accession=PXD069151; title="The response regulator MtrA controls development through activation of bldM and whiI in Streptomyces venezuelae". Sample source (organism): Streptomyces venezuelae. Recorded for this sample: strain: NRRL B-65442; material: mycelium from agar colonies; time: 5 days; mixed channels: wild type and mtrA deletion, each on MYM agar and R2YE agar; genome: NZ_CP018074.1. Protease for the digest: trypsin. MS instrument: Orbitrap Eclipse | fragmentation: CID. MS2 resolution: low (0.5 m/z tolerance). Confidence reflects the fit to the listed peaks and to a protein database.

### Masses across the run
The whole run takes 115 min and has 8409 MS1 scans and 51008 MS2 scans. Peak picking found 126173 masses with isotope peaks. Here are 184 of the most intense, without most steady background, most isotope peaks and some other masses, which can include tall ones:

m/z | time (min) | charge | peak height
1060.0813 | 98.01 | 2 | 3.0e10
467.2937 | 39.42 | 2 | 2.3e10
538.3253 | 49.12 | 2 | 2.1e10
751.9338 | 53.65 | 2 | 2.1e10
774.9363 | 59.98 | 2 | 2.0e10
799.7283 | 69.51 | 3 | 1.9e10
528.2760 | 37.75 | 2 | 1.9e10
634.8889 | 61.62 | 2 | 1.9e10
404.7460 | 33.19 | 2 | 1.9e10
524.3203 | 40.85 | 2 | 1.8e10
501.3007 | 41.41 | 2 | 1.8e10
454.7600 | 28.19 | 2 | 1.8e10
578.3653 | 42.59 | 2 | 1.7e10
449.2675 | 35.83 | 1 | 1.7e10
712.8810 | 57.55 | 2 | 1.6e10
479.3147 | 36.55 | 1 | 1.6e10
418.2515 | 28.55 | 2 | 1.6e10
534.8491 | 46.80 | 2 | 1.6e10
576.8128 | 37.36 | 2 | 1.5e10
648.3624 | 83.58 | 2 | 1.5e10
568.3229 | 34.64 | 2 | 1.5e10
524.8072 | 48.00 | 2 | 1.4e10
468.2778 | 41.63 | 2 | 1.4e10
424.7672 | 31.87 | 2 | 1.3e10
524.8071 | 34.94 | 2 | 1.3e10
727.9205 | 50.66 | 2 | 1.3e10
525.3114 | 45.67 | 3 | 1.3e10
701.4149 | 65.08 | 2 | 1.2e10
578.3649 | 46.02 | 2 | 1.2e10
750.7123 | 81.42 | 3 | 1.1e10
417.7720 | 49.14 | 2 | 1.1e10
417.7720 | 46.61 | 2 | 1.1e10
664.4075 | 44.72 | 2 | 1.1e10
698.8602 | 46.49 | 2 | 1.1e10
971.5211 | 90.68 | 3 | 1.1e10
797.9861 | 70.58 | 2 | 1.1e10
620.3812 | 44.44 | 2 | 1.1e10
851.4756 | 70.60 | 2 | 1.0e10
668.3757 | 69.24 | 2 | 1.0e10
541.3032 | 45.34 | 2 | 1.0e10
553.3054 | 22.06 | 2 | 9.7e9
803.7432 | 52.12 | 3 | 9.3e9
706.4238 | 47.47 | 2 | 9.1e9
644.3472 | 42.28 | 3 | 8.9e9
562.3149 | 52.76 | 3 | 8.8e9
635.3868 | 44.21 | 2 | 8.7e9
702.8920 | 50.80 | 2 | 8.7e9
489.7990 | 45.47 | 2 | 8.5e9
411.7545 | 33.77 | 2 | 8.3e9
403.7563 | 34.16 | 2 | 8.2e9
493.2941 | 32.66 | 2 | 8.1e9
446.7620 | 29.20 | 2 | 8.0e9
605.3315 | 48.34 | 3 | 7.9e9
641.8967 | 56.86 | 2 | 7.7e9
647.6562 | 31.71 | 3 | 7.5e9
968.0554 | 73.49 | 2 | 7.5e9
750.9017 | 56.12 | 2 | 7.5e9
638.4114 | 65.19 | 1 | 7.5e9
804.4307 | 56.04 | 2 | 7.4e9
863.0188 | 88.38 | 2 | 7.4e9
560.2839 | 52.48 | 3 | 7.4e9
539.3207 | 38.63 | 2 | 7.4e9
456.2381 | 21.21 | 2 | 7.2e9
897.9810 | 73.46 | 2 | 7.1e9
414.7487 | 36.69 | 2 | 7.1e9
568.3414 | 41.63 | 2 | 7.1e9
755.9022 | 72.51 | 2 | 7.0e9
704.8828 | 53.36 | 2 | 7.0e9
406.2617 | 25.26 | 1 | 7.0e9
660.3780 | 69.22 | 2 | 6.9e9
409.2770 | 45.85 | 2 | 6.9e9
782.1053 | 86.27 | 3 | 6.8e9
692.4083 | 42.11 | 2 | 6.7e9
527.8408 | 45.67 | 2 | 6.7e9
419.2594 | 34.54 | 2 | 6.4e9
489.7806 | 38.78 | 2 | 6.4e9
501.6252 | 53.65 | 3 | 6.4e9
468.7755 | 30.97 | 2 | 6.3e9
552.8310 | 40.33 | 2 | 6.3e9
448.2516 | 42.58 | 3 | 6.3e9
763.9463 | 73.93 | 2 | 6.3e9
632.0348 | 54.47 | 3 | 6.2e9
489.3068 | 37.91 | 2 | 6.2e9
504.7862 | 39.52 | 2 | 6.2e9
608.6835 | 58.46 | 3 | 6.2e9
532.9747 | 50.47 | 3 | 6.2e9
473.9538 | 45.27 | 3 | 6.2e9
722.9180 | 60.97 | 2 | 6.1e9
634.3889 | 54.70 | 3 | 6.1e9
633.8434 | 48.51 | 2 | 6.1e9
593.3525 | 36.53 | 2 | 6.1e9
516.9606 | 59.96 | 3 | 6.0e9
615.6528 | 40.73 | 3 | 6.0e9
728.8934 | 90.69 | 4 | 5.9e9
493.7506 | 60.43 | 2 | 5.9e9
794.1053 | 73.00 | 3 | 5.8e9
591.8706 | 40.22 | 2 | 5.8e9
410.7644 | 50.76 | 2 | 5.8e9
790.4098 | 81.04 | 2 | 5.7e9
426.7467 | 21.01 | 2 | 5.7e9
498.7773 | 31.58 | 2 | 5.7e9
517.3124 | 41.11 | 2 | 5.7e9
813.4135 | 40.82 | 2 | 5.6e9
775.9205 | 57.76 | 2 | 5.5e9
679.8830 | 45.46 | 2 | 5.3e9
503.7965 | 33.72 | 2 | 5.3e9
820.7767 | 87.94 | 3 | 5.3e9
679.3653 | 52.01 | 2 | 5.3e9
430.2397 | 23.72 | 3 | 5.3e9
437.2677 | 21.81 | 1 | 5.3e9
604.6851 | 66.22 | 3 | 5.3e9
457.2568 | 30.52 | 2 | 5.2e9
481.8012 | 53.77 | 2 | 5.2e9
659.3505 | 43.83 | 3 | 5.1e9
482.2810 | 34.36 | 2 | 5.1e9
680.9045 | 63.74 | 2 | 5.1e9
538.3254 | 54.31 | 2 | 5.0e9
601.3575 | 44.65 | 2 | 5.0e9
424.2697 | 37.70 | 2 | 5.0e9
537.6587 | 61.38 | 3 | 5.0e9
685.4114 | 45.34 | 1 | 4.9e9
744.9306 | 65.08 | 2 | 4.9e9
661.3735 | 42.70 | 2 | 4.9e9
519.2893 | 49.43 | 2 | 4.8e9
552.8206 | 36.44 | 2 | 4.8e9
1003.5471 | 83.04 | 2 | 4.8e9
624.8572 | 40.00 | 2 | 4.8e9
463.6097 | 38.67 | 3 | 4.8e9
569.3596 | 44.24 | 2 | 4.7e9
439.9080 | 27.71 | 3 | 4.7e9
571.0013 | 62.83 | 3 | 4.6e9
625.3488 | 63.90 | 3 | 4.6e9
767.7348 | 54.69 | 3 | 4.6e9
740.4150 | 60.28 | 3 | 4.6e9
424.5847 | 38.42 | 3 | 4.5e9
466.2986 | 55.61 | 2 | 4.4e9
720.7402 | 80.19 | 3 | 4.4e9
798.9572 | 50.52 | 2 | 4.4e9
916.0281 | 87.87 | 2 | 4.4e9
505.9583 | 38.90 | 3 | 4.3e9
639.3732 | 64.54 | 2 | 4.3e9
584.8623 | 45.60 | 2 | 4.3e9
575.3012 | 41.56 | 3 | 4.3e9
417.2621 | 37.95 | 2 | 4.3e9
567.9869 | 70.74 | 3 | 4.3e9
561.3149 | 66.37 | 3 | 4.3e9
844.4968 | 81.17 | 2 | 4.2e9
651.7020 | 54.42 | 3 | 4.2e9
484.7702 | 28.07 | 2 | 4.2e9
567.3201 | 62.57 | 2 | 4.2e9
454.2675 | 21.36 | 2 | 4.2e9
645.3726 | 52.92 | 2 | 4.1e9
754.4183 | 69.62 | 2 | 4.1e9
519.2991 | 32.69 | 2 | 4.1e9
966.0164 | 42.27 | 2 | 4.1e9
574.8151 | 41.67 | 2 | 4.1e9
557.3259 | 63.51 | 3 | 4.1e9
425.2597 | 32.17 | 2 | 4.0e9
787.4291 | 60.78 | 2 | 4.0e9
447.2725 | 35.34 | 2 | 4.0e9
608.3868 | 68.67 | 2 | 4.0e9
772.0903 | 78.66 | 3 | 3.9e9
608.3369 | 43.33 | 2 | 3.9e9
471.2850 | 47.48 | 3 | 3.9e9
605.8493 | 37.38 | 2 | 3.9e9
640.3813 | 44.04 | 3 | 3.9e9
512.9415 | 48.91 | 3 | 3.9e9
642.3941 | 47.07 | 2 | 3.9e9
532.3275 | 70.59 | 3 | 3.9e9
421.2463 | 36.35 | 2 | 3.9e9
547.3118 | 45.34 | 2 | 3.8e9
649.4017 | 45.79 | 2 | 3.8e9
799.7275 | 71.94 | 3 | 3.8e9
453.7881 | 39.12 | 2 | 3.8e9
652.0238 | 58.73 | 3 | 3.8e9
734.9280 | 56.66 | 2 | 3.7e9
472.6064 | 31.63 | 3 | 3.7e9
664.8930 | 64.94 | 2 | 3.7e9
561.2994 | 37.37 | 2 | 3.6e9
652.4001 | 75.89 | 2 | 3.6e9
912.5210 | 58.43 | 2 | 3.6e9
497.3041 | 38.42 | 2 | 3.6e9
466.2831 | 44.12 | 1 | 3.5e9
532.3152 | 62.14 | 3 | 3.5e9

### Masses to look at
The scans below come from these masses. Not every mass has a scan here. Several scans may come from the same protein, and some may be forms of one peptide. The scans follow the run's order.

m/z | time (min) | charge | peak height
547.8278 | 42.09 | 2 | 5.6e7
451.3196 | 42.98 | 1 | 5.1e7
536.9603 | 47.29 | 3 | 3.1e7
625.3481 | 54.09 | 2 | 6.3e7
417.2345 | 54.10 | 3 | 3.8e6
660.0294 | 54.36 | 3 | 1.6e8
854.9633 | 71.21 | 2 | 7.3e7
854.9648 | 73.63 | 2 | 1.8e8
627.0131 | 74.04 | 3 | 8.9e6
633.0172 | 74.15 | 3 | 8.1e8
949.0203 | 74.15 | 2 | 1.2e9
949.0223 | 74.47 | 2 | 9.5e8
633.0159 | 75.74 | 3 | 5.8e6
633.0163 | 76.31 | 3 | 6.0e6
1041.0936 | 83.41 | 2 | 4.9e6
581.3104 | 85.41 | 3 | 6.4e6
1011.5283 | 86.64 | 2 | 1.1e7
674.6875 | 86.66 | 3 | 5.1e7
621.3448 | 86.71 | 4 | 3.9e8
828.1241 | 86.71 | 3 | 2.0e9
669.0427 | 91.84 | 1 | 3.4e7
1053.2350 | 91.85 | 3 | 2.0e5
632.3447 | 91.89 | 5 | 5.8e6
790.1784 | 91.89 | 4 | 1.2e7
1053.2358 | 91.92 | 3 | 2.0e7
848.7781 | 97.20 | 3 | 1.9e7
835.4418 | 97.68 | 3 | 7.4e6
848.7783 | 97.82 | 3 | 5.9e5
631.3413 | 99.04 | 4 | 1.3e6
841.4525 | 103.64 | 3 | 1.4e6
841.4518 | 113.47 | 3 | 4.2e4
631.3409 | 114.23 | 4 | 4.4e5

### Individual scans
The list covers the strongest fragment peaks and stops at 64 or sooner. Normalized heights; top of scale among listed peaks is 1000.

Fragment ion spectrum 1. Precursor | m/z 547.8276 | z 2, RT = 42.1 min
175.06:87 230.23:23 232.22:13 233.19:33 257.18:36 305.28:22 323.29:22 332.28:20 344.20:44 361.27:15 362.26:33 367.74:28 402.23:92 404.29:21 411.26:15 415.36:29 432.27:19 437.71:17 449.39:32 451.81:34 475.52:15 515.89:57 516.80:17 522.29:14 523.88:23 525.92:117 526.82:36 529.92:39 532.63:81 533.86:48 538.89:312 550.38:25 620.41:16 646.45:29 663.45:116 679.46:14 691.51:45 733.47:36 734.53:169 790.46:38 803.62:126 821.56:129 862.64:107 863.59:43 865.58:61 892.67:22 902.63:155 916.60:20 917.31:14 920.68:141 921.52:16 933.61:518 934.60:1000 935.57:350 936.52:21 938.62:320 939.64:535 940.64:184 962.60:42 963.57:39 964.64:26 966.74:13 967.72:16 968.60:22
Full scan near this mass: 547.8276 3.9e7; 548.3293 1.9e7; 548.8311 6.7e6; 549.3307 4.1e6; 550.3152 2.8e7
Matched peaks:
538.89 → parent-H2O^2
734.53 → b5
902.63 → b7-H2O
920.68 → b7
821.56 → b6
803.62 → b6-H2O
663.45 → b4
175.06 → y1
344.20 → y3-NH3
257.18 → y2-NH3
733.47 → y7
362.26 → b1
449.39 → b2
415.36 → y4-NH3
646.45 → y6
550.38 → b3
892.67 → a7
921.52 → b7 13C
361.27 → y3
Peptide: [TMTpro]-GSTIASVR
ID confidence: high
Source protein: ATP synthase subunit alpha (atpA, A0A5P2ANE4)

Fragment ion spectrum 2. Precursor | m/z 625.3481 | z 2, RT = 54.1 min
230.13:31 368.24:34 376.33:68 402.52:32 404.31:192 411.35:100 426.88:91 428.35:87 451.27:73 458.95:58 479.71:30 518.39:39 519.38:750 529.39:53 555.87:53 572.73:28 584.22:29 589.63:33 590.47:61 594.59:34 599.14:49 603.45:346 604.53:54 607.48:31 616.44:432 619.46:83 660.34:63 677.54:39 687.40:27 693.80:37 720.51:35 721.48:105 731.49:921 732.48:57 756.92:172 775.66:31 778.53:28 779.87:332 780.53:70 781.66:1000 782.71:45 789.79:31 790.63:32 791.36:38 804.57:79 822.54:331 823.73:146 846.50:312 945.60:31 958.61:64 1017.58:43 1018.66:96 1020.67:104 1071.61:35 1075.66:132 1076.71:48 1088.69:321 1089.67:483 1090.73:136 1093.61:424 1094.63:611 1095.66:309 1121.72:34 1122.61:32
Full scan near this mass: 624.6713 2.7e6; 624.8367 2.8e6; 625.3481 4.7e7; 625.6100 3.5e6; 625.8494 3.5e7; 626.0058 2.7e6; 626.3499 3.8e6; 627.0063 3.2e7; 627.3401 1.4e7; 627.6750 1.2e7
Matched peaks:
731.49 → y7
519.38 → b2
616.44 → parent-H2O^2
822.54 → b5
846.50 → y8
404.31 → b1
823.73 → b5 13C
1075.66 → b8
721.48 → b4
411.35 → y4-NH3
1018.66 → b7
428.35 → y4
804.57 → b5-H2O
376.33 → a1
660.34 → y6
590.47 → b3
732.48 → y7 13C
529.39 → y5
1076.71 → b8 13C
Peptide: [TMTpro]-VDAMTPVGR
ID confidence: high
Source protein: ATP synthase subunit alpha (atpA, A0A5P2ANE4)

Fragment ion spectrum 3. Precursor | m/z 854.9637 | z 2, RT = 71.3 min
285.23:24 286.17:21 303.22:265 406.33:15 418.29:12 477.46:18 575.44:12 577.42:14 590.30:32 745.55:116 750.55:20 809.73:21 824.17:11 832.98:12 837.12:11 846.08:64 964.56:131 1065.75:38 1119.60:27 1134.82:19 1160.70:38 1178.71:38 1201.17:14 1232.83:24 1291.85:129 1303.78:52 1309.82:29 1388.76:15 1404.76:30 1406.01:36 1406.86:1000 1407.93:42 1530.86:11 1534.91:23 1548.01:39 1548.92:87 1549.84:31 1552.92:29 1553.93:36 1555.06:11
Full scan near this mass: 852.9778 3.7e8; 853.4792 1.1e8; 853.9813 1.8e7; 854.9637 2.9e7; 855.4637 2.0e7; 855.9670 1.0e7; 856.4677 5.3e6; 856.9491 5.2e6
Matched peaks:
1406.86 → b10
303.22 → y2
964.56 → b6
1291.85 → b9
745.55 → y6
846.08 → parent-H2O^2
1303.78 → y11
1407.93 → b10 13C
1065.75 → b7
1178.71 → b8
1160.70 → b8-H2O
1119.60 → y9
1232.83 → y10
285.23 → y2-H2O
1534.91 → b11
750.55 → b4
477.46 → b2
406.33 → b1
418.29 → y3
Peptide: [TMTpro]-TALC[Carbamidomethyl]VDTIIN[Deamidated]QR
ID confidence: high
Source protein: ATP synthase subunit alpha (atpA, A0A5P2ANE4)

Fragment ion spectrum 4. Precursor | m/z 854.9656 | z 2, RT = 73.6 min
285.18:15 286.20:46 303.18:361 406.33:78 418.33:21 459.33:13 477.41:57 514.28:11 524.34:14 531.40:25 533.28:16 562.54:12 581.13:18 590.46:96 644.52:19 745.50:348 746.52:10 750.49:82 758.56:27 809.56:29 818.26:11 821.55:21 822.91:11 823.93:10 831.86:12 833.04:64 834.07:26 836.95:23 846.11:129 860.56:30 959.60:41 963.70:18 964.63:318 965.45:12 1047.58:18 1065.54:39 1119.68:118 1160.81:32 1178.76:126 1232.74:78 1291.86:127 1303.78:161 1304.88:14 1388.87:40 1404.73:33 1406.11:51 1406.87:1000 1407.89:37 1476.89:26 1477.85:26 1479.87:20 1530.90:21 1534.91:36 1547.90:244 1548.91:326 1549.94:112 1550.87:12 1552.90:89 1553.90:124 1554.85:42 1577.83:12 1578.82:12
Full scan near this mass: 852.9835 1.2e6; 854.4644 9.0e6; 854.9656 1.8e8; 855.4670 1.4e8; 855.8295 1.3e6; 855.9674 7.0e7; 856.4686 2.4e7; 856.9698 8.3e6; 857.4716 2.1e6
Same precursor as scan 3, but 2 min later. Shared peaks include scan 3's b10, b11, y2, y3, y6, y9, y10 and y11.
Matched peaks:
1406.87 → b10
303.18 → y2
745.50 → y6
964.63 → b6
1303.78 → y11
846.11 → parent-H2O^2
1291.86 → b9
1178.76 → b8
1119.68 → y9
590.46 → b3
750.49 → b4
1232.74 → y10
406.33 → b1
477.41 → b2
286.20 → y2-NH3
959.60 → y8
1388.87 → b10-H2O
1065.54 → b7
1407.89 → b10 13C
1534.91 → b11
1160.81 → b8-H2O
860.56 → y7
531.40 → y4
418.33 → y3
821.55 → a5
644.52 → y5
1304.88 → y11 13C
965.45 → b6 13C
746.52 → y6 13C
Peptide: [TMTpro]-TALC[Carbamidomethyl]VDTIIN[Deamidated]QR
ID confidence: high
Source protein: ATP synthase subunit alpha (atpA, A0A5P2ANE4)

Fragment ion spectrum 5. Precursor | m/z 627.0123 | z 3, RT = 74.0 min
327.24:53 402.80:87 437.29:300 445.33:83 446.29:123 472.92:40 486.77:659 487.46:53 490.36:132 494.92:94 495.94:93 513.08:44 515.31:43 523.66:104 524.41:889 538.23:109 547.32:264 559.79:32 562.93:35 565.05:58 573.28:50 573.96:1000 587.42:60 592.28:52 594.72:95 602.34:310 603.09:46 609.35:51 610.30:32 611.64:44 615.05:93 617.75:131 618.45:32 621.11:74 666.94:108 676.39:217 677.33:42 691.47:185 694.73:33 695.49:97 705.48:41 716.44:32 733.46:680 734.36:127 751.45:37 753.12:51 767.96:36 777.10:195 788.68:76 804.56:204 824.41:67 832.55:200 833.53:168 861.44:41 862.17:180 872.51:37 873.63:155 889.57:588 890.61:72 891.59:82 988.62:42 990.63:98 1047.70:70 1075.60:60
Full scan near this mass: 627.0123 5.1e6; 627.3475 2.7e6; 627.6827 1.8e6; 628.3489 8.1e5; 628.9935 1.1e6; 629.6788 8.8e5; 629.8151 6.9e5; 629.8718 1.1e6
Matched peaks: no ion series assigned
Peptide: no reliable match

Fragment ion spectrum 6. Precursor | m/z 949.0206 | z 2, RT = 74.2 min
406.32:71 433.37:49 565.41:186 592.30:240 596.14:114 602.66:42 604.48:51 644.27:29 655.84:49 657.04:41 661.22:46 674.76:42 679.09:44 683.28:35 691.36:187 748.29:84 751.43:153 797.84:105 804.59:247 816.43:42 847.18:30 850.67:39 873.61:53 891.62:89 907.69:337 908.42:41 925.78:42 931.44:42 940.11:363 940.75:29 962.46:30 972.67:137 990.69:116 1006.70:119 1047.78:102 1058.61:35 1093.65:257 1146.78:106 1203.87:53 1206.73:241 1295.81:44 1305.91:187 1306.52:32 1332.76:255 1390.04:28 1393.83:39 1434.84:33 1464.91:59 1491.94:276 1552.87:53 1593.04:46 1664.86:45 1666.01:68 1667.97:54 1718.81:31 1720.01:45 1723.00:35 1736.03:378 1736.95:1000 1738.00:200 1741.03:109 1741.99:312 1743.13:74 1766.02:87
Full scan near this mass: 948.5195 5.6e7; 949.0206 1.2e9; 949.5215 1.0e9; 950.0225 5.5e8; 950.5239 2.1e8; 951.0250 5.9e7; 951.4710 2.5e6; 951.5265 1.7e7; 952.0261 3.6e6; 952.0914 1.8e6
Matched peaks:
940.11 → parent-H2O^2
907.69 → y9
1491.94 → y15
1093.65 → y11
1332.76 → b11
804.59 → b5
1206.73 → y12
592.30 → b3
691.36 → b4
1305.91 → y13
565.41 → y5
751.43 → y7
972.67 → b7-H2O
1006.70 → y10
990.69 → b7
1146.78 → b9
1047.78 → b8
891.62 → b6
406.32 → b1
1666.01 → b14
873.61 → b6-H2O
1552.87 → b13
1203.87 → b10
850.67 → y8
1723.00 → b15
1434.84 → y14
Peptide: [TMTpro]-TGEVLSVGVGEGYLGR
ID confidence: high
Source protein: ATP synthase subunit alpha (atpA, A0A5P2ANE4)

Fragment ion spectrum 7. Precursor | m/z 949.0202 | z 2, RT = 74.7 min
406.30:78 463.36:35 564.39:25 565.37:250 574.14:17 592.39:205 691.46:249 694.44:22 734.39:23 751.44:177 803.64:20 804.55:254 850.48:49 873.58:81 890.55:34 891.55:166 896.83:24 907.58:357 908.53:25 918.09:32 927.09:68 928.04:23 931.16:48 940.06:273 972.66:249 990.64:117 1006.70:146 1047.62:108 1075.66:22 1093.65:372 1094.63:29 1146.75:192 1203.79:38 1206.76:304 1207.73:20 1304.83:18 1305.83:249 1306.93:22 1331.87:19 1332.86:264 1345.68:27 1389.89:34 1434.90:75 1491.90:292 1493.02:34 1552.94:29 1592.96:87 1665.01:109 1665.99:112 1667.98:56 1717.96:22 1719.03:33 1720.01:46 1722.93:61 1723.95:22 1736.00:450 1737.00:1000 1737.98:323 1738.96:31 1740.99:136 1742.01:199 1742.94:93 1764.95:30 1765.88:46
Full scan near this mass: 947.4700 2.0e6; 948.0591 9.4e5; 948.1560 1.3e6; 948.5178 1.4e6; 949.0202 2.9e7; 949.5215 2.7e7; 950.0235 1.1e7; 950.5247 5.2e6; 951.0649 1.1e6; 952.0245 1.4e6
Same precursor as scan 6. Shared peaks include scan 6's y8, y9, y10, y11, y12, y13, y14 and y15.
Matched peaks:
1093.65 → y11
907.58 → y9
1206.76 → y12
1491.90 → y15
940.06 → parent-H2O^2
1332.86 → b11
804.55 → b5
565.37 → y5
691.46 → b4
1305.83 → y13
972.66 → b7-H2O
592.39 → b3
1146.75 → b9
751.44 → y7
891.55 → b6
1006.70 → y10
990.64 → b7
1665.99 → b14
1047.62 → b8
873.58 → b6-H2O
406.30 → b1
1434.90 → y14
1722.93 → b15
850.48 → y8
1203.79 → b10
463.36 → b2
1493.02 → y15 13C
890.55 → y9-NH3
1389.89 → b12
1552.94 → b13
1094.63 → y11 13C
908.53 → y9 13C
564.39 → a3
734.39 → y7-NH3
694.44 → y6
1723.95 → b15 13C
1075.66 → y11-H2O
1306.93 → y13 13C
1207.73 → y12 13C
1304.83 → a11
Peptide: [TMTpro]-TGEVLSVGVGEGYLGR
ID confidence: high
Source protein: ATP synthase subunit alpha (atpA, A0A5P2ANE4)

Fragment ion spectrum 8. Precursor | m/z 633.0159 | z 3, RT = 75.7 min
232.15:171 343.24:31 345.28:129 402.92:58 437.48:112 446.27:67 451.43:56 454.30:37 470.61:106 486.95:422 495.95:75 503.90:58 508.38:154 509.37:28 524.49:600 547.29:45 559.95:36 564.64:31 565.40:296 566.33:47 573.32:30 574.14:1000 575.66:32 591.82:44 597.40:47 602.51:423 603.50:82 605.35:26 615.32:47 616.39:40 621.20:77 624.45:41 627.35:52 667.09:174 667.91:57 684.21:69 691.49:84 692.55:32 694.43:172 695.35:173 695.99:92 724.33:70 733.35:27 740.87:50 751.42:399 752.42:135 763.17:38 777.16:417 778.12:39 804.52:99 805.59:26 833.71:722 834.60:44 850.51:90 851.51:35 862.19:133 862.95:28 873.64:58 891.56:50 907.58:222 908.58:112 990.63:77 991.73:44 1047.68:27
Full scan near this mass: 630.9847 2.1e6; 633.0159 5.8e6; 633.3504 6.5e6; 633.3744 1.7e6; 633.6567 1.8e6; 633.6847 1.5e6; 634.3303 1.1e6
The same neutral mass as scan 7, at another charge. Shared peaks include scan 7's b6, b7, b8, y5, y6, y7, y8 and y9.
Matched peaks:
574.14 → b9^2
833.71 → b14^2
524.49 → b8^2
602.51 → b10^2
777.16 → b13^2
751.42 → y7
565.40 → y5
907.58 → y9
667.09 → b11^2
695.35 → b12^2
694.43 → y6
232.15 → y2
508.38 → y4
752.42 → y7 13C
862.19 → b15^2
345.28 → y3
908.58 → y9 13C
804.52 → b5
850.51 → y8
691.49 → b4
990.63 → b7
503.90 → y10^2
873.64 → b6-H2O
891.56 → b6
566.33 → y5 13C
991.73 → b7 13C
454.30 → y9^2
851.51 → y8 13C
692.55 → b4 13C
509.37 → y4 13C
1047.68 → b8
805.59 → b5 13C
Peptide: [TMTpro]-TGEVLSVGVGEGYLGR
ID confidence: high
Source protein: ATP synthase subunit alpha (atpA, A0A5P2ANE4)

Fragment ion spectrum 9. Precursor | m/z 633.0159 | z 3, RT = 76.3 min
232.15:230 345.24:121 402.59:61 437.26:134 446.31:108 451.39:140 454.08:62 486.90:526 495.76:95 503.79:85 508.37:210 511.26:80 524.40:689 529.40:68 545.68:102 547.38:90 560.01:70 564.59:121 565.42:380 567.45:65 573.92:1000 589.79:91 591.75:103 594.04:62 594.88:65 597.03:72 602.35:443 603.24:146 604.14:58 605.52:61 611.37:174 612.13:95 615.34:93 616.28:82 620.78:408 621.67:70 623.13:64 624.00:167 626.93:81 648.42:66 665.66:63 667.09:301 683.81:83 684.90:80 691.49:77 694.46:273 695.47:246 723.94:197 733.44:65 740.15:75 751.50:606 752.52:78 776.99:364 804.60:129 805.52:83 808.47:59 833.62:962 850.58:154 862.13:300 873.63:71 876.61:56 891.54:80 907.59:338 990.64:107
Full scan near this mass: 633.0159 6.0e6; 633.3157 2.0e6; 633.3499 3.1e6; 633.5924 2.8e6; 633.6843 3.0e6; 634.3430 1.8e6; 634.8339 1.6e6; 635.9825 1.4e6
The same precursor as scan 8. Recurring here: that scan's y3, y4, y5, y6, y7, y8, y9 and y10^2.
Matched peaks:
573.92 → b9^2
833.62 → b14^2
524.40 → b8^2
751.50 → y7
602.35 → b10^2
565.42 → y5
776.99 → b13^2
907.59 → y9
667.09 → b11^2
862.13 → b15^2
694.46 → y6
232.15 → y2
508.37 → y4
850.58 → y8
804.60 → b5
345.24 → y3
990.64 → b7
547.38 → y11^2 or y5-H2O
503.79 → y10^2
805.52 → b5 13C
891.54 → b6
752.52 → y7 13C
691.49 → b4
873.63 → b6-H2O
594.88 → y12-H2O^2
733.44 → y7-H2O
Peptide: [TMTpro]-TGEVLSVGVGEGYLGR
ID confidence: high
Source protein: ATP synthase subunit alpha (atpA, A0A5P2ANE4)

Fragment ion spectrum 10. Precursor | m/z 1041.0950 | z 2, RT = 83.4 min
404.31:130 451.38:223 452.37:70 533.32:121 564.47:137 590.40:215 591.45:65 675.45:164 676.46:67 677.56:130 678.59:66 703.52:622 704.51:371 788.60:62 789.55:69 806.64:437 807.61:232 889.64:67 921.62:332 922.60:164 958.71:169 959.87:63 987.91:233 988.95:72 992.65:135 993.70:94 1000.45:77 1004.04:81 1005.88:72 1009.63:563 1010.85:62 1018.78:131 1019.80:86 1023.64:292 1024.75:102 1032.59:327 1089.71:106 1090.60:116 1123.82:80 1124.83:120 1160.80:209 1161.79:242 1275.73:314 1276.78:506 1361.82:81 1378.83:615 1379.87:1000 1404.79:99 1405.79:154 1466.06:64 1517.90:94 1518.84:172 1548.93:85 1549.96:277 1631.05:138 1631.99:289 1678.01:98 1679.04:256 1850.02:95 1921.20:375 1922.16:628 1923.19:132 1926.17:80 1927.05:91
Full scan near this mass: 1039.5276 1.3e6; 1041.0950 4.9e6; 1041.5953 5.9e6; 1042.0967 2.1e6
Matched peaks:
703.52 → b4
1378.83 → y10
806.64 → y4
704.51 → b4 13C
921.62 → y5
1275.73 → b10
807.61 → y4 13C
451.38 → y1
590.40 → b3
1160.80 → b9
958.71 → b7
922.60 → y5 13C
675.45 → a4
1631.05 → b13
564.47 → y2
992.65 → y6
404.31 → b1
677.56 → y3
533.32 → b2
1089.71 → b8
1404.79 → b11
1678.01 → y13
993.70 → y6 13C
1517.90 → b12
1548.93 → y12
1361.82 → y10-NH3
1123.82 → y7
452.37 → y1 13C
789.55 → y4-NH3
678.59 → y3 13C
591.45 → b3 13C
959.87 → b7 13C
788.60 → y4-H2O
Peptide: [TMTpro]-VEGLPSAMAN[Deamidated]ELLK[TMTpro]
ID confidence: high
Source protein: ATP synthase subunit alpha (atpA, A0A5P2ANE4)

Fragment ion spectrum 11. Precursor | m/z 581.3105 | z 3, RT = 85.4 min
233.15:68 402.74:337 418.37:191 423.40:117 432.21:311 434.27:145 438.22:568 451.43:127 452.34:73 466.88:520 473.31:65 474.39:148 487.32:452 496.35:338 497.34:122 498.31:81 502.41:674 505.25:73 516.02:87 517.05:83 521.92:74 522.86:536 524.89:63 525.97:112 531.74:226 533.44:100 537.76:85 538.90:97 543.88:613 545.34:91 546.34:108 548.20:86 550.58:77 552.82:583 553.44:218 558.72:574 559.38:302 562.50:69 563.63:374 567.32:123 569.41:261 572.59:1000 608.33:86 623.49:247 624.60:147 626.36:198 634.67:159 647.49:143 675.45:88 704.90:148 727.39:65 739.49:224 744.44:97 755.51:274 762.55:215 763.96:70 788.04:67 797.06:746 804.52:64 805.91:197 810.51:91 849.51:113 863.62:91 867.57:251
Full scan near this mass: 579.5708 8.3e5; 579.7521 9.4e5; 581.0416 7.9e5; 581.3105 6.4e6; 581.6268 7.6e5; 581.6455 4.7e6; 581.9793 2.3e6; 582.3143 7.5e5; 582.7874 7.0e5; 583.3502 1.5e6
Matched peaks:
797.06 → b13-H2O^2
502.41 → b8^2
558.72 → b9^2
466.88 → b7^2
755.51 → b12^2
867.57 → y8
623.49 → b10^2
739.49 → y6
626.36 → y5
805.91 → b13^2
704.90 → b11^2
546.34 → b3
810.51 → y7
675.45 → b4
608.33 → y5-H2O
233.15 → y2
804.52 → b5
Peptide: [TMTpro]-GALEEAGALEYTTI
ID confidence: fairly high
Source protein: ATP synthase subunit alpha (atpA, A0A5P2ANE4)

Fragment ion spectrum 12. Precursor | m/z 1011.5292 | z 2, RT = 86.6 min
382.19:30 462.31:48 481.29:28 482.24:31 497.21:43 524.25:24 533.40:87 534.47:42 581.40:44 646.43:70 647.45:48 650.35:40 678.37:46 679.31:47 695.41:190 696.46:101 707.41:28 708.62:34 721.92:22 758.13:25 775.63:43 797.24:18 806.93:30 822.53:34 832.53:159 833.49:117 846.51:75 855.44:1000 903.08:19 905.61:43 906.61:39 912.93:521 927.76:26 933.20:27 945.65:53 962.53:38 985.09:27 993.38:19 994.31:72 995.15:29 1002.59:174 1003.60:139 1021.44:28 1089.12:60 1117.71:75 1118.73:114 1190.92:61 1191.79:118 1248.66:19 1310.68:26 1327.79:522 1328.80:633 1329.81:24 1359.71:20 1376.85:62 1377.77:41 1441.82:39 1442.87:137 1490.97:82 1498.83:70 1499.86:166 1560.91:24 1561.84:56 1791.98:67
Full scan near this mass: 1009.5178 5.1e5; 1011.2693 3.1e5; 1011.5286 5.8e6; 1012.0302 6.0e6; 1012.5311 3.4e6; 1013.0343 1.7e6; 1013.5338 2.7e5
Matched peaks:
855.44 → y17^2
1327.79 → y13
912.93 → y18^2
695.41 → b7
832.53 → y8
696.46 → b7 13C
533.40 → y5
1117.71 → y11
646.43 → y6
1498.83 → y15
1376.85 → b14
945.65 → y9
462.31 → y4
678.37 → b7-NH3
581.40 → b6
905.61 → b9
1377.77 → b14 13C
1441.82 → y14
1310.68 → y13-NH3
1560.91 → b16
1359.71 → b14-NH3
Peptide: VVDPLGNPIDGLGEIATEGR
ID confidence: high
Source protein: ATP synthase subunit alpha (atpA, A0A5P2ANE4)

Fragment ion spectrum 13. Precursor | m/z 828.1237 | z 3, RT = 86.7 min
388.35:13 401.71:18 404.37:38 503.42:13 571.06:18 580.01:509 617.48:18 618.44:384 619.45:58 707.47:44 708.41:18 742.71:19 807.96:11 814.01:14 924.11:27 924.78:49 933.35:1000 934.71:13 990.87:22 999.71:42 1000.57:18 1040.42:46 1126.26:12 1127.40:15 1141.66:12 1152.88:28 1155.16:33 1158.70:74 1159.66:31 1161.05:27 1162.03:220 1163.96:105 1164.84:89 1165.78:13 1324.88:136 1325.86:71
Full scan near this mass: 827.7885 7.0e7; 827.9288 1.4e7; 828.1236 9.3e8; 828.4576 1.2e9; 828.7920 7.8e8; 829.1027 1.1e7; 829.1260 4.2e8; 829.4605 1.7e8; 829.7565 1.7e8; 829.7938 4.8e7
Matched peaks:
933.35 → b16^2 or y18^2
580.01 → y11^2
618.44 → y5 or b3
1324.88 → b10
1158.70 → y11
1325.86 → b10 13C
1040.42 → y20^2
999.71 → b7
404.37 → b1
1159.66 → y11 13C
990.87 → y19^2
1000.57 → b7 13C
388.35 → y3
503.42 → b2
Peptide: [TMTpro]-VVDPLGNPIDGLGEIATEGRR
ID confidence: fairly high
Source protein: ATP synthase subunit alpha (atpA, A0A5P2ANE4)

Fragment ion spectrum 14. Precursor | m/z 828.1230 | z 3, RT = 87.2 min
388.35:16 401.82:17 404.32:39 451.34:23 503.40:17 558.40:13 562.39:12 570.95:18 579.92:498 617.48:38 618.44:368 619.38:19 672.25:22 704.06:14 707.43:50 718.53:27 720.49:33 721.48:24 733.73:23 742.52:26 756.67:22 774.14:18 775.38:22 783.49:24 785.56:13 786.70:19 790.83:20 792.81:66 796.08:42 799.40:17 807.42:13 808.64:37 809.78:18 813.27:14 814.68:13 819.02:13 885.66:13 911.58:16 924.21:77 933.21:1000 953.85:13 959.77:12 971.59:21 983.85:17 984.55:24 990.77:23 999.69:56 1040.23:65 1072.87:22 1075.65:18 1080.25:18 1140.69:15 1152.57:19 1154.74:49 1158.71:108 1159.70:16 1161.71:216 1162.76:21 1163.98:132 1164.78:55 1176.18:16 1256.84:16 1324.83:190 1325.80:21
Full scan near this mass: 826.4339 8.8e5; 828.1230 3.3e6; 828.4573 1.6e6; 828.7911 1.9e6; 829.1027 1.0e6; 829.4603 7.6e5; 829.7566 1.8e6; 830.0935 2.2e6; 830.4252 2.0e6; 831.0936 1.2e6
Same precursor as scan 13. Recurring here: scan 13's b1, b7, b10, y11, y11^2, y19^2 and y20^2.
Matched peaks:
933.21 → y18^2 or b16^2
579.92 → y11^2
618.44 → y5 or b3
1324.83 → b10
1158.71 → y11
1040.23 → y20^2
999.69 → b7
1154.74 → b20^2
404.32 → b1
742.52 → y14^2
990.77 → y19^2
1325.80 → b10 13C
1159.70 → y11 13C
Peptide: [TMTpro]-VVDPLGNPIDGLGEIATEGRR
ID confidence: fairly high
Source protein: ATP synthase subunit alpha (atpA, A0A5P2ANE4)

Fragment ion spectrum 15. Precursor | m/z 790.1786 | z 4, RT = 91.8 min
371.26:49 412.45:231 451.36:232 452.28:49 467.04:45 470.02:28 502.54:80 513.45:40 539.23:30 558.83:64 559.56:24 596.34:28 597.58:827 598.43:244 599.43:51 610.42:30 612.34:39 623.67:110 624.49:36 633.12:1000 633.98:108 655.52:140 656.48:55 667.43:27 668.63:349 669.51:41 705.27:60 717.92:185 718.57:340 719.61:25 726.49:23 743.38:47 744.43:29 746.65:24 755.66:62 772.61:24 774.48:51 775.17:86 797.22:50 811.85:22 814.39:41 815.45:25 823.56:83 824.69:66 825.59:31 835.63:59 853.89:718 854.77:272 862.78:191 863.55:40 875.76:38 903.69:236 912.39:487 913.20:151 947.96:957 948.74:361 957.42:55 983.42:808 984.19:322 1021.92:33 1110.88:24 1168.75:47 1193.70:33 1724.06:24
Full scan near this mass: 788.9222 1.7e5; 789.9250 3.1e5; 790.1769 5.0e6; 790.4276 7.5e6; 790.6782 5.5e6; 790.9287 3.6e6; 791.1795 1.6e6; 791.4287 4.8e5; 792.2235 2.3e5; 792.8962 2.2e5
Matched peaks:
633.12 → y10^2
947.96 → b16^2
597.58 → y9^2
983.42 → b17^2
853.89 → b14-H2O^2
912.39 → b15^2
668.63 → y11^2
451.36 → y1
412.45 → y5^2
862.78 → b14^2
717.92 → y12^2
655.52 → y3
623.67 → b10^2
823.56 → y5
656.48 → y3 13C
774.48 → y13^2
452.28 → y1 13C
513.45 → y7^2
1021.92 → y17^2
1193.70 → y9
470.02 → y6^2
1110.88 → b20^2
1724.06 → b14
726.49 → y4
Peptide: [TMTpro]-GALEEAGALEYTTIVAAPASDPAGFK[TMTpro]
ID confidence: high
Source protein: ATP synthase subunit alpha (atpA, A0A5P2ANE4)

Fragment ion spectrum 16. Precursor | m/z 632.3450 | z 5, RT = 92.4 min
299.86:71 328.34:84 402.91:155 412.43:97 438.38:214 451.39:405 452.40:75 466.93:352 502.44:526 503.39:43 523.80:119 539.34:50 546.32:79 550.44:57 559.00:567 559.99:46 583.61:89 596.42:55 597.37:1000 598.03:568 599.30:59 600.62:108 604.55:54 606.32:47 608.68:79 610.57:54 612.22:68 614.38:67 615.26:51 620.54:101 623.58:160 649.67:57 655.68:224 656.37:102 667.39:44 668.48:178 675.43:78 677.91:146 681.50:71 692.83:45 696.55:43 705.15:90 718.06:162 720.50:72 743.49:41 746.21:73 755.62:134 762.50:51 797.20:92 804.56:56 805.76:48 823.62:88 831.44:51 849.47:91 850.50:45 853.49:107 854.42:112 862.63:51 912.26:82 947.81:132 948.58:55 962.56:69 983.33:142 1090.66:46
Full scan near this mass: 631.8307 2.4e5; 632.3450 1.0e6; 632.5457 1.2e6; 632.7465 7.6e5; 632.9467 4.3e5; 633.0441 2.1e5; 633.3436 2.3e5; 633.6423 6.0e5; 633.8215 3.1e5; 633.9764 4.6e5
Same neutral mass as scan 15, in a different charge state. The peaks in common include that scan's b17^2, y1, y3, y5, y5^2, y9^2, y11^2 and y12^2.
Matched peaks:
597.37 → y9^2
559.00 → b9^2
502.44 → b8^2
451.39 → y1
466.93 → b7^2
655.68 → y3
438.38 → b6^2
668.48 → y11^2
718.06 → y12^2
623.58 → b10^2
402.91 → b5^2
983.33 → b17^2
755.62 → b12^2
947.81 → b16^2
853.49 → b14-H2O^2
412.43 → y5^2
797.20 → b13-H2O^2
705.15 → b11^2
823.62 → y5
328.34 → y3^2
912.26 → b15^2
546.32 → b3
675.43 → b4
452.40 → y1 13C
299.86 → y2^2
804.56 → b5
862.63 → b14^2
Peptide: [TMTpro]-GALEEAGALEYTTIVAAPASDPAGFK[TMTpro]
ID confidence: fairly high
Source protein: ATP synthase subunit alpha (atpA, A0A5P2ANE4)

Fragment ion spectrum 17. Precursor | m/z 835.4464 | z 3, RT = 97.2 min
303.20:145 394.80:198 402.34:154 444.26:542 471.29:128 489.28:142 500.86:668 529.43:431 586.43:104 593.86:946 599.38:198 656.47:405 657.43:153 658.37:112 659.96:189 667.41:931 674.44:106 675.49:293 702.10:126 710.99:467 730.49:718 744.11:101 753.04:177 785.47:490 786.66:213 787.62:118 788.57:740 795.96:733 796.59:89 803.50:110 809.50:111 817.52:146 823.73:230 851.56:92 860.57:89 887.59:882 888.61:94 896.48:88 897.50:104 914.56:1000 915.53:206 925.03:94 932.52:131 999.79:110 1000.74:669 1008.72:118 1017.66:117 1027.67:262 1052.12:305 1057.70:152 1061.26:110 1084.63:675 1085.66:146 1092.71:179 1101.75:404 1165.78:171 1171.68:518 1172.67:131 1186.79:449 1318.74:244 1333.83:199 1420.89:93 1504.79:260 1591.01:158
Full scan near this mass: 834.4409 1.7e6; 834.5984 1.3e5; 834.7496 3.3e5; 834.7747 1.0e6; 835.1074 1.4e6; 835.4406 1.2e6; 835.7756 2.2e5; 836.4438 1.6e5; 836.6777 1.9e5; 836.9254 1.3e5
Matched peaks: no ion series assigned
Peptide: unidentified

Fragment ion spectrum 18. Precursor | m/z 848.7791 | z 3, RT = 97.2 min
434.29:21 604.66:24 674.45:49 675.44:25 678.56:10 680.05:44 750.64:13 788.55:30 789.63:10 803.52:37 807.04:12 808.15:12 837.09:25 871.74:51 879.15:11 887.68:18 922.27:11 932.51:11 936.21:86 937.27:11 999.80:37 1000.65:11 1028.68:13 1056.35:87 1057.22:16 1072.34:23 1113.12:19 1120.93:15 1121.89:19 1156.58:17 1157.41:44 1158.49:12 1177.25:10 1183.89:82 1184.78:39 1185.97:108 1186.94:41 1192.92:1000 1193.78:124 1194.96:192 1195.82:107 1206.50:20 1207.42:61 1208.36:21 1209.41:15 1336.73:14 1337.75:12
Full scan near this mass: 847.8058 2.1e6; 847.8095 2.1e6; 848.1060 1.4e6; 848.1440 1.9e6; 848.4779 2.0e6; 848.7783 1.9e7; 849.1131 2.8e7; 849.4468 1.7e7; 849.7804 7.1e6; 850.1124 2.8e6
Matched peaks:
1185.97 → b20^2
1056.35 → y20^2
936.21 → b15^2
871.74 → b14^2
674.45 → y6
999.80 → y19^2
803.52 → y7
788.55 → b5
1072.34 → b18^2
434.29 → b1
1336.73 → y12
789.63 → b5 13C
Peptide: [TMTpro]-EIGAIVLGEFSGIEEGQSVQR and a sodium ion in place of a proton (+21.982 Da), position not fixed by the fragments
ID confidence: low
Source protein: ATP synthase subunit alpha (atpA, A0A5P2ANE4), if the peptide is right

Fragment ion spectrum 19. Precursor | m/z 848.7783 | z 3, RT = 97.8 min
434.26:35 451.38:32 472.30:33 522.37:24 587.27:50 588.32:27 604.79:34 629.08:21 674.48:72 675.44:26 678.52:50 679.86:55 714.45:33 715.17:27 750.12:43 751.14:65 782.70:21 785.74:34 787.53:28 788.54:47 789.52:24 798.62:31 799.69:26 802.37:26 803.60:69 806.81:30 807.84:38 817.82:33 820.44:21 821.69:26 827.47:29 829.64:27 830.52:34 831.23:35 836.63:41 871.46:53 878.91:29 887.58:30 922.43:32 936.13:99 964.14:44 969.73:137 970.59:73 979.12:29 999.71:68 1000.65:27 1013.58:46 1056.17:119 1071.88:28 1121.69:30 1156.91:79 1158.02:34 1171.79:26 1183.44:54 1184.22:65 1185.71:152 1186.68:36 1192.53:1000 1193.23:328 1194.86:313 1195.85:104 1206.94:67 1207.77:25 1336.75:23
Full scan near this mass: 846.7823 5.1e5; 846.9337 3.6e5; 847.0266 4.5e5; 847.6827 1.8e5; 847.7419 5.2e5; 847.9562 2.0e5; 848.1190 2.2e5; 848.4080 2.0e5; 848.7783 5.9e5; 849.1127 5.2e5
Matched peaks:
1185.71 → b20^2
1056.17 → y20^2
674.48 → y6
803.60 → y7
999.71 → y19^2
788.54 → b5
434.26 → b1
887.58 → b6
829.64 → y15^2
789.52 → b5 13C
1336.75 → y12
Peptide: [TMTpro]-EIGAIVLGEFSGIEEGQSVQR with a sodium ion in place of a proton (+21.982 Da) (unlocalised)
ID confidence: low
Source protein: ATP synthase subunit alpha (atpA, A0A5P2ANE4), if the peptide is right

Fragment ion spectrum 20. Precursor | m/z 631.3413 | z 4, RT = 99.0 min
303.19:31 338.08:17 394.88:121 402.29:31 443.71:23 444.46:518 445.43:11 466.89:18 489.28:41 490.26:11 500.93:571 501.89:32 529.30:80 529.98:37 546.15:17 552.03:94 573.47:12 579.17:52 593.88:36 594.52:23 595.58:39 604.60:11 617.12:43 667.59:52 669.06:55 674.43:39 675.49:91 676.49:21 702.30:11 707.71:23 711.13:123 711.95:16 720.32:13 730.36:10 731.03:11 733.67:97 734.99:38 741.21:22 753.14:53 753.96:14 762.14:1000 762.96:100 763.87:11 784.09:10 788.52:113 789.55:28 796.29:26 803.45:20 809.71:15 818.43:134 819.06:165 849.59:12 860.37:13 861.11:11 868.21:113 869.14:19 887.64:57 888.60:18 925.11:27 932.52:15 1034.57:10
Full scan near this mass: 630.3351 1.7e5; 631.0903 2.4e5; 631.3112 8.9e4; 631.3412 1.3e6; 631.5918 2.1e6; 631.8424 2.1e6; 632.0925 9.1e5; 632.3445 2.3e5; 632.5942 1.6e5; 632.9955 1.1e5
Matched peaks:
762.14 → y14^2
500.93 → b7^2
444.46 → b6^2
818.43 → y15^2
711.13 → b11^2
394.88 → b5^2
868.21 → y16^2
788.52 → b5
733.67 → y13^2
552.03 → y10^2
675.49 → b4
529.30 → b2-H2O or b8^2
887.64 → b6
669.06 → y12^2
667.59 → b10^2
489.28 → y4
674.43 → y6
595.58 → y11^2
303.19 → y2
402.29 → y3
789.55 → b5 13C
676.49 → b4 13C
803.45 → y7
888.60 → b6 13C
490.26 → y4 13C
Peptide: [TMTpro]-EIGAIVLGEFSGIEEGQSVQR
ID confidence: high
Source protein: ATP synthase subunit alpha (atpA, A0A5P2ANE4)

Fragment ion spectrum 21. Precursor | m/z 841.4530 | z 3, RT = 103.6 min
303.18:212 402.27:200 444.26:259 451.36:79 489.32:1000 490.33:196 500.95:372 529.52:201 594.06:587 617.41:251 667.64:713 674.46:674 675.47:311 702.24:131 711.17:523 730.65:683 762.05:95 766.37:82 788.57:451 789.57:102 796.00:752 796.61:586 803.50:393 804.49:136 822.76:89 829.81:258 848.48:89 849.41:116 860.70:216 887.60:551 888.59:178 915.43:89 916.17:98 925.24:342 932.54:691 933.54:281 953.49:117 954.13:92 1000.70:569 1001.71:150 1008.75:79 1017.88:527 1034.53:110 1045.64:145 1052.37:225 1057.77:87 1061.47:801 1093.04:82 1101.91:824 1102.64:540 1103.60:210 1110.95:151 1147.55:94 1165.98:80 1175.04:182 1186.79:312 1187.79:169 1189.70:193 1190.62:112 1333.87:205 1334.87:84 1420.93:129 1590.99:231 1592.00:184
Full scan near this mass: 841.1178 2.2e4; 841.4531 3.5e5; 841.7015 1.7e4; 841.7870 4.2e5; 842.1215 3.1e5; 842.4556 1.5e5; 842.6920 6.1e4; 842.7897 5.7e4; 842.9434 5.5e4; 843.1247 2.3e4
The same neutral mass as scan 20, in a different charge state, but 5 min later. Recurring here: scan 20's b10^2, b11^2, y2, y3, y4, y6, y7 and y14^2.
Matched peaks:
489.32 → y4
1101.91 → b19-H2O^2
1061.47 → b18^2
796.00 → b13^2
667.64 → b10^2
932.54 → y8
730.65 → b12-H2O^2
674.46 → y6
594.06 → b9^2
1000.70 → b7
887.60 → b6
1102.64 → y10
1017.88 → b17^2
711.17 → b11^2
788.57 → b5
803.50 → y7
925.24 → b15^2
1186.79 → b9
933.54 → y8 13C
617.41 → y5
1590.99 → b13
1052.37 → b18-H2O^2
860.70 → b14^2
303.18 → y2
1103.60 → y10 13C
1333.87 → b10
529.52 → b8^2 or b2-H2O
402.27 → y3
490.33 → y4 13C
1189.70 → y11
1592.00 → b13 13C
1175.04 → b20^2
888.59 → b6 13C
1187.79 → b9 13C
1110.95 → b19^2
1001.71 → b7 13C
1045.64 → y9
804.49 → y7 13C
1420.93 → b11
953.49 → b16^2
1190.62 → y11 13C
789.57 → b5 13C
762.05 → y14^2
1057.77 → b8
1334.87 → b10 13C
1165.98 → b20-H2O^2
1008.75 → b17-H2O^2
Peptide: [TMTpro]-EIGAIVLGEFSGIEEGQSVQR
ID confidence: high
Source protein: ATP synthase subunit alpha (atpA, A0A5P2ANE4)

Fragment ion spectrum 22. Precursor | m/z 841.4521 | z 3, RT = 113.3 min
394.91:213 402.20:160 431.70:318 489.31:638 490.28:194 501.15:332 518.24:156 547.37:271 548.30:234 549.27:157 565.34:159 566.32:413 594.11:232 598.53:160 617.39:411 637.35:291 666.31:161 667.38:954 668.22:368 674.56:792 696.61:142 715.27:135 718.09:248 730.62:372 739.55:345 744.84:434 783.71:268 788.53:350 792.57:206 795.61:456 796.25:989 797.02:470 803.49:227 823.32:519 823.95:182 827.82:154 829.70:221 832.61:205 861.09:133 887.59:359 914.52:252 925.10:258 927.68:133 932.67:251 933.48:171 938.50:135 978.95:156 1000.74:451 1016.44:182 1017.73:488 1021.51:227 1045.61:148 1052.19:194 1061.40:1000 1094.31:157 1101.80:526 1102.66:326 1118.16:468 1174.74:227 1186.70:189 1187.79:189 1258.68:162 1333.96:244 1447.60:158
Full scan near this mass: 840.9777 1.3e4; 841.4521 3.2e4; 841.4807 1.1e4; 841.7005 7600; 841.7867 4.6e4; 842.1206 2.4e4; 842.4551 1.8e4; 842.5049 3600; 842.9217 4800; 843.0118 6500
Same neutral mass as scan 20, at another charge, but 14 min later. Recurring here: scan 20's b5, b5^2, b6, b10^2, y3, y4, y6 and y7.
Matched peaks:
1061.40 → b18^2
796.25 → b13^2
667.38 → b10^2
674.56 → y6
489.31 → y4
1101.80 → b19-H2O^2
1017.73 → b17^2
1000.74 → b7
617.39 → y5
730.62 → b12-H2O^2
887.59 → b6
788.53 → b5
739.55 → b12^2
547.37 → b2
914.52 → y8-H2O
1333.96 → b10
1174.74 → b20^2
803.49 → y7
394.91 → b5^2
490.28 → y4 13C
1052.19 → b18-H2O^2
1186.70 → b9
402.20 → y3
1045.61 → y9
Peptide: [TMTpro]-EIGAIVLGEFSGIEEGQSVQR
ID confidence: high
Source protein: ATP synthase subunit alpha (atpA, A0A5P2ANE4)

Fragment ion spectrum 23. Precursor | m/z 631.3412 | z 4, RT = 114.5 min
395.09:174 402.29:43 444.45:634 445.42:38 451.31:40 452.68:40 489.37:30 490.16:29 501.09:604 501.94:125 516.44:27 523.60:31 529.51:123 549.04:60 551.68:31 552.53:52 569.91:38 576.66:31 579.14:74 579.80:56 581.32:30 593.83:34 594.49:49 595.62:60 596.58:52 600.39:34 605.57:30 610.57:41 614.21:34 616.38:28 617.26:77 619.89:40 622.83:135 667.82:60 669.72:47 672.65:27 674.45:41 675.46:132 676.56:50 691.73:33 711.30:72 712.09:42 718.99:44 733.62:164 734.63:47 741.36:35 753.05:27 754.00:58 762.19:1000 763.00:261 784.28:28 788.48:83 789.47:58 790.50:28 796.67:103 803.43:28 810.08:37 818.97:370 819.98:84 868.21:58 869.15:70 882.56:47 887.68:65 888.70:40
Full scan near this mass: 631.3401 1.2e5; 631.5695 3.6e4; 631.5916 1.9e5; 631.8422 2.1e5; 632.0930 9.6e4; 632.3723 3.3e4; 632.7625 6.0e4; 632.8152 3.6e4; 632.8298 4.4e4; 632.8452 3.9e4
Same precursor as scan 20, but 15 min later. The peaks in common include scan 20's b6, b6^2, b7^2, y4, y6, y7, y13^2 and y14^2.
Matched peaks:
762.19 → y14^2
444.45 → b6^2
501.09 → b7^2
733.62 → y13^2
675.46 → b4
529.51 → b8^2 or b2-H2O
788.48 → b5
887.68 → b6
676.56 → b4 13C
674.45 → y6
888.70 → b6 13C
489.37 → y4
803.43 → y7
Peptide: [TMTpro]-EIGAIVLGEFSGIEEGQSVQR
ID confidence: high
Source protein: ATP synthase subunit alpha (atpA, A0A5P2ANE4)

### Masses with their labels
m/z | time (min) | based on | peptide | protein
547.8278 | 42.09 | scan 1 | [TMTpro]-GSTIASVR | atpA
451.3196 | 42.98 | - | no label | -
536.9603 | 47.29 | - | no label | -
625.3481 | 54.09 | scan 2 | [TMTpro]-VDAMTPVGR | atpA
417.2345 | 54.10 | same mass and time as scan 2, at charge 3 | [TMTpro]-VDAMTPVGR | atpA
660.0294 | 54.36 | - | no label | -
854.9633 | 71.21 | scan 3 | [TMTpro]-TALC[Carbamidomethyl]VDTIIN[Deamidated]QR | atpA
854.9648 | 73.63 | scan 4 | [TMTpro]-TALC[Carbamidomethyl]VDTIIN[Deamidated]QR | atpA
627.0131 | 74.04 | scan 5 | no label | -
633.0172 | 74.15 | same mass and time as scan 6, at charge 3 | [TMTpro]-TGEVLSVGVGEGYLGR | atpA
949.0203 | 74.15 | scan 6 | [TMTpro]-TGEVLSVGVGEGYLGR | atpA
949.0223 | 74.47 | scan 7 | [TMTpro]-TGEVLSVGVGEGYLGR | atpA
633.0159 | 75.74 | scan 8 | [TMTpro]-TGEVLSVGVGEGYLGR | atpA
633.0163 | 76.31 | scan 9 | [TMTpro]-TGEVLSVGVGEGYLGR | atpA
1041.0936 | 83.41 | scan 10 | [TMTpro]-VEGLPSAMAN[Deamidated]ELLK[TMTpro] | atpA
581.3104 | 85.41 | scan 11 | [TMTpro]-GALEEAGALEYTTI | atpA
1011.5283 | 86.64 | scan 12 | VVDPLGNPIDGLGEIATEGR | atpA
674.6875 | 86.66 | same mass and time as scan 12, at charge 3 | VVDPLGNPIDGLGEIATEGR | atpA
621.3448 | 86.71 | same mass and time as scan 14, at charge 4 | [TMTpro]-VVDPLGNPIDGLGEIATEGRR | atpA
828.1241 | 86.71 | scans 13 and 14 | [TMTpro]-VVDPLGNPIDGLGEIATEGRR | atpA
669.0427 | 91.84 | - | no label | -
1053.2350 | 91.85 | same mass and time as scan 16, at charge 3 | [TMTpro]-GALEEAGALEYTTIVAAPASDPAGFK[TMTpro] | atpA
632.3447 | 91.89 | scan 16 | [TMTpro]-GALEEAGALEYTTIVAAPASDPAGFK[TMTpro] | atpA
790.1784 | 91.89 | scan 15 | [TMTpro]-GALEEAGALEYTTIVAAPASDPAGFK[TMTpro] | atpA
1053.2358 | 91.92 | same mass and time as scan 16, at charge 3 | [TMTpro]-GALEEAGALEYTTIVAAPASDPAGFK[TMTpro] | atpA
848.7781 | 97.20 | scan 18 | [TMTpro]-EIGAIVLGEFSGIEEGQSVQR, carrying a sodium ion in place of a proton (+21.982 Da) at an undetermined site (only a guess) | atpA, if the peptide is right
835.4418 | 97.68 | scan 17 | no label | -
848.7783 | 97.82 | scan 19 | [TMTpro]-EIGAIVLGEFSGIEEGQSVQR and a sodium ion in place of a proton (+21.982 Da), position not fixed by the fragments (only a guess) | atpA, if the peptide is right
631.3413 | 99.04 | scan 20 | [TMTpro]-EIGAIVLGEFSGIEEGQSVQR | atpA
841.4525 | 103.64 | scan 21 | [TMTpro]-EIGAIVLGEFSGIEEGQSVQR | atpA
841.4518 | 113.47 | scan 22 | [TMTpro]-EIGAIVLGEFSGIEEGQSVQR | atpA
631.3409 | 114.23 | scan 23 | [TMTpro]-EIGAIVLGEFSGIEEGQSVQR | atpA

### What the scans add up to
- Scans 1, 2, 3, 4, 6, 7, 8, 9, 10, 11, 12, 13, 14, 15, 16, 20, 21, 22 and 23: 10 peptides of ATP synthase subunit alpha (atpA, A0A5P2ANE4). These scans cover residues 45-58, 74-131, 157-165, 180-191 and 214-247 of its 532 residues. Scans 18 and 19 may belong here too.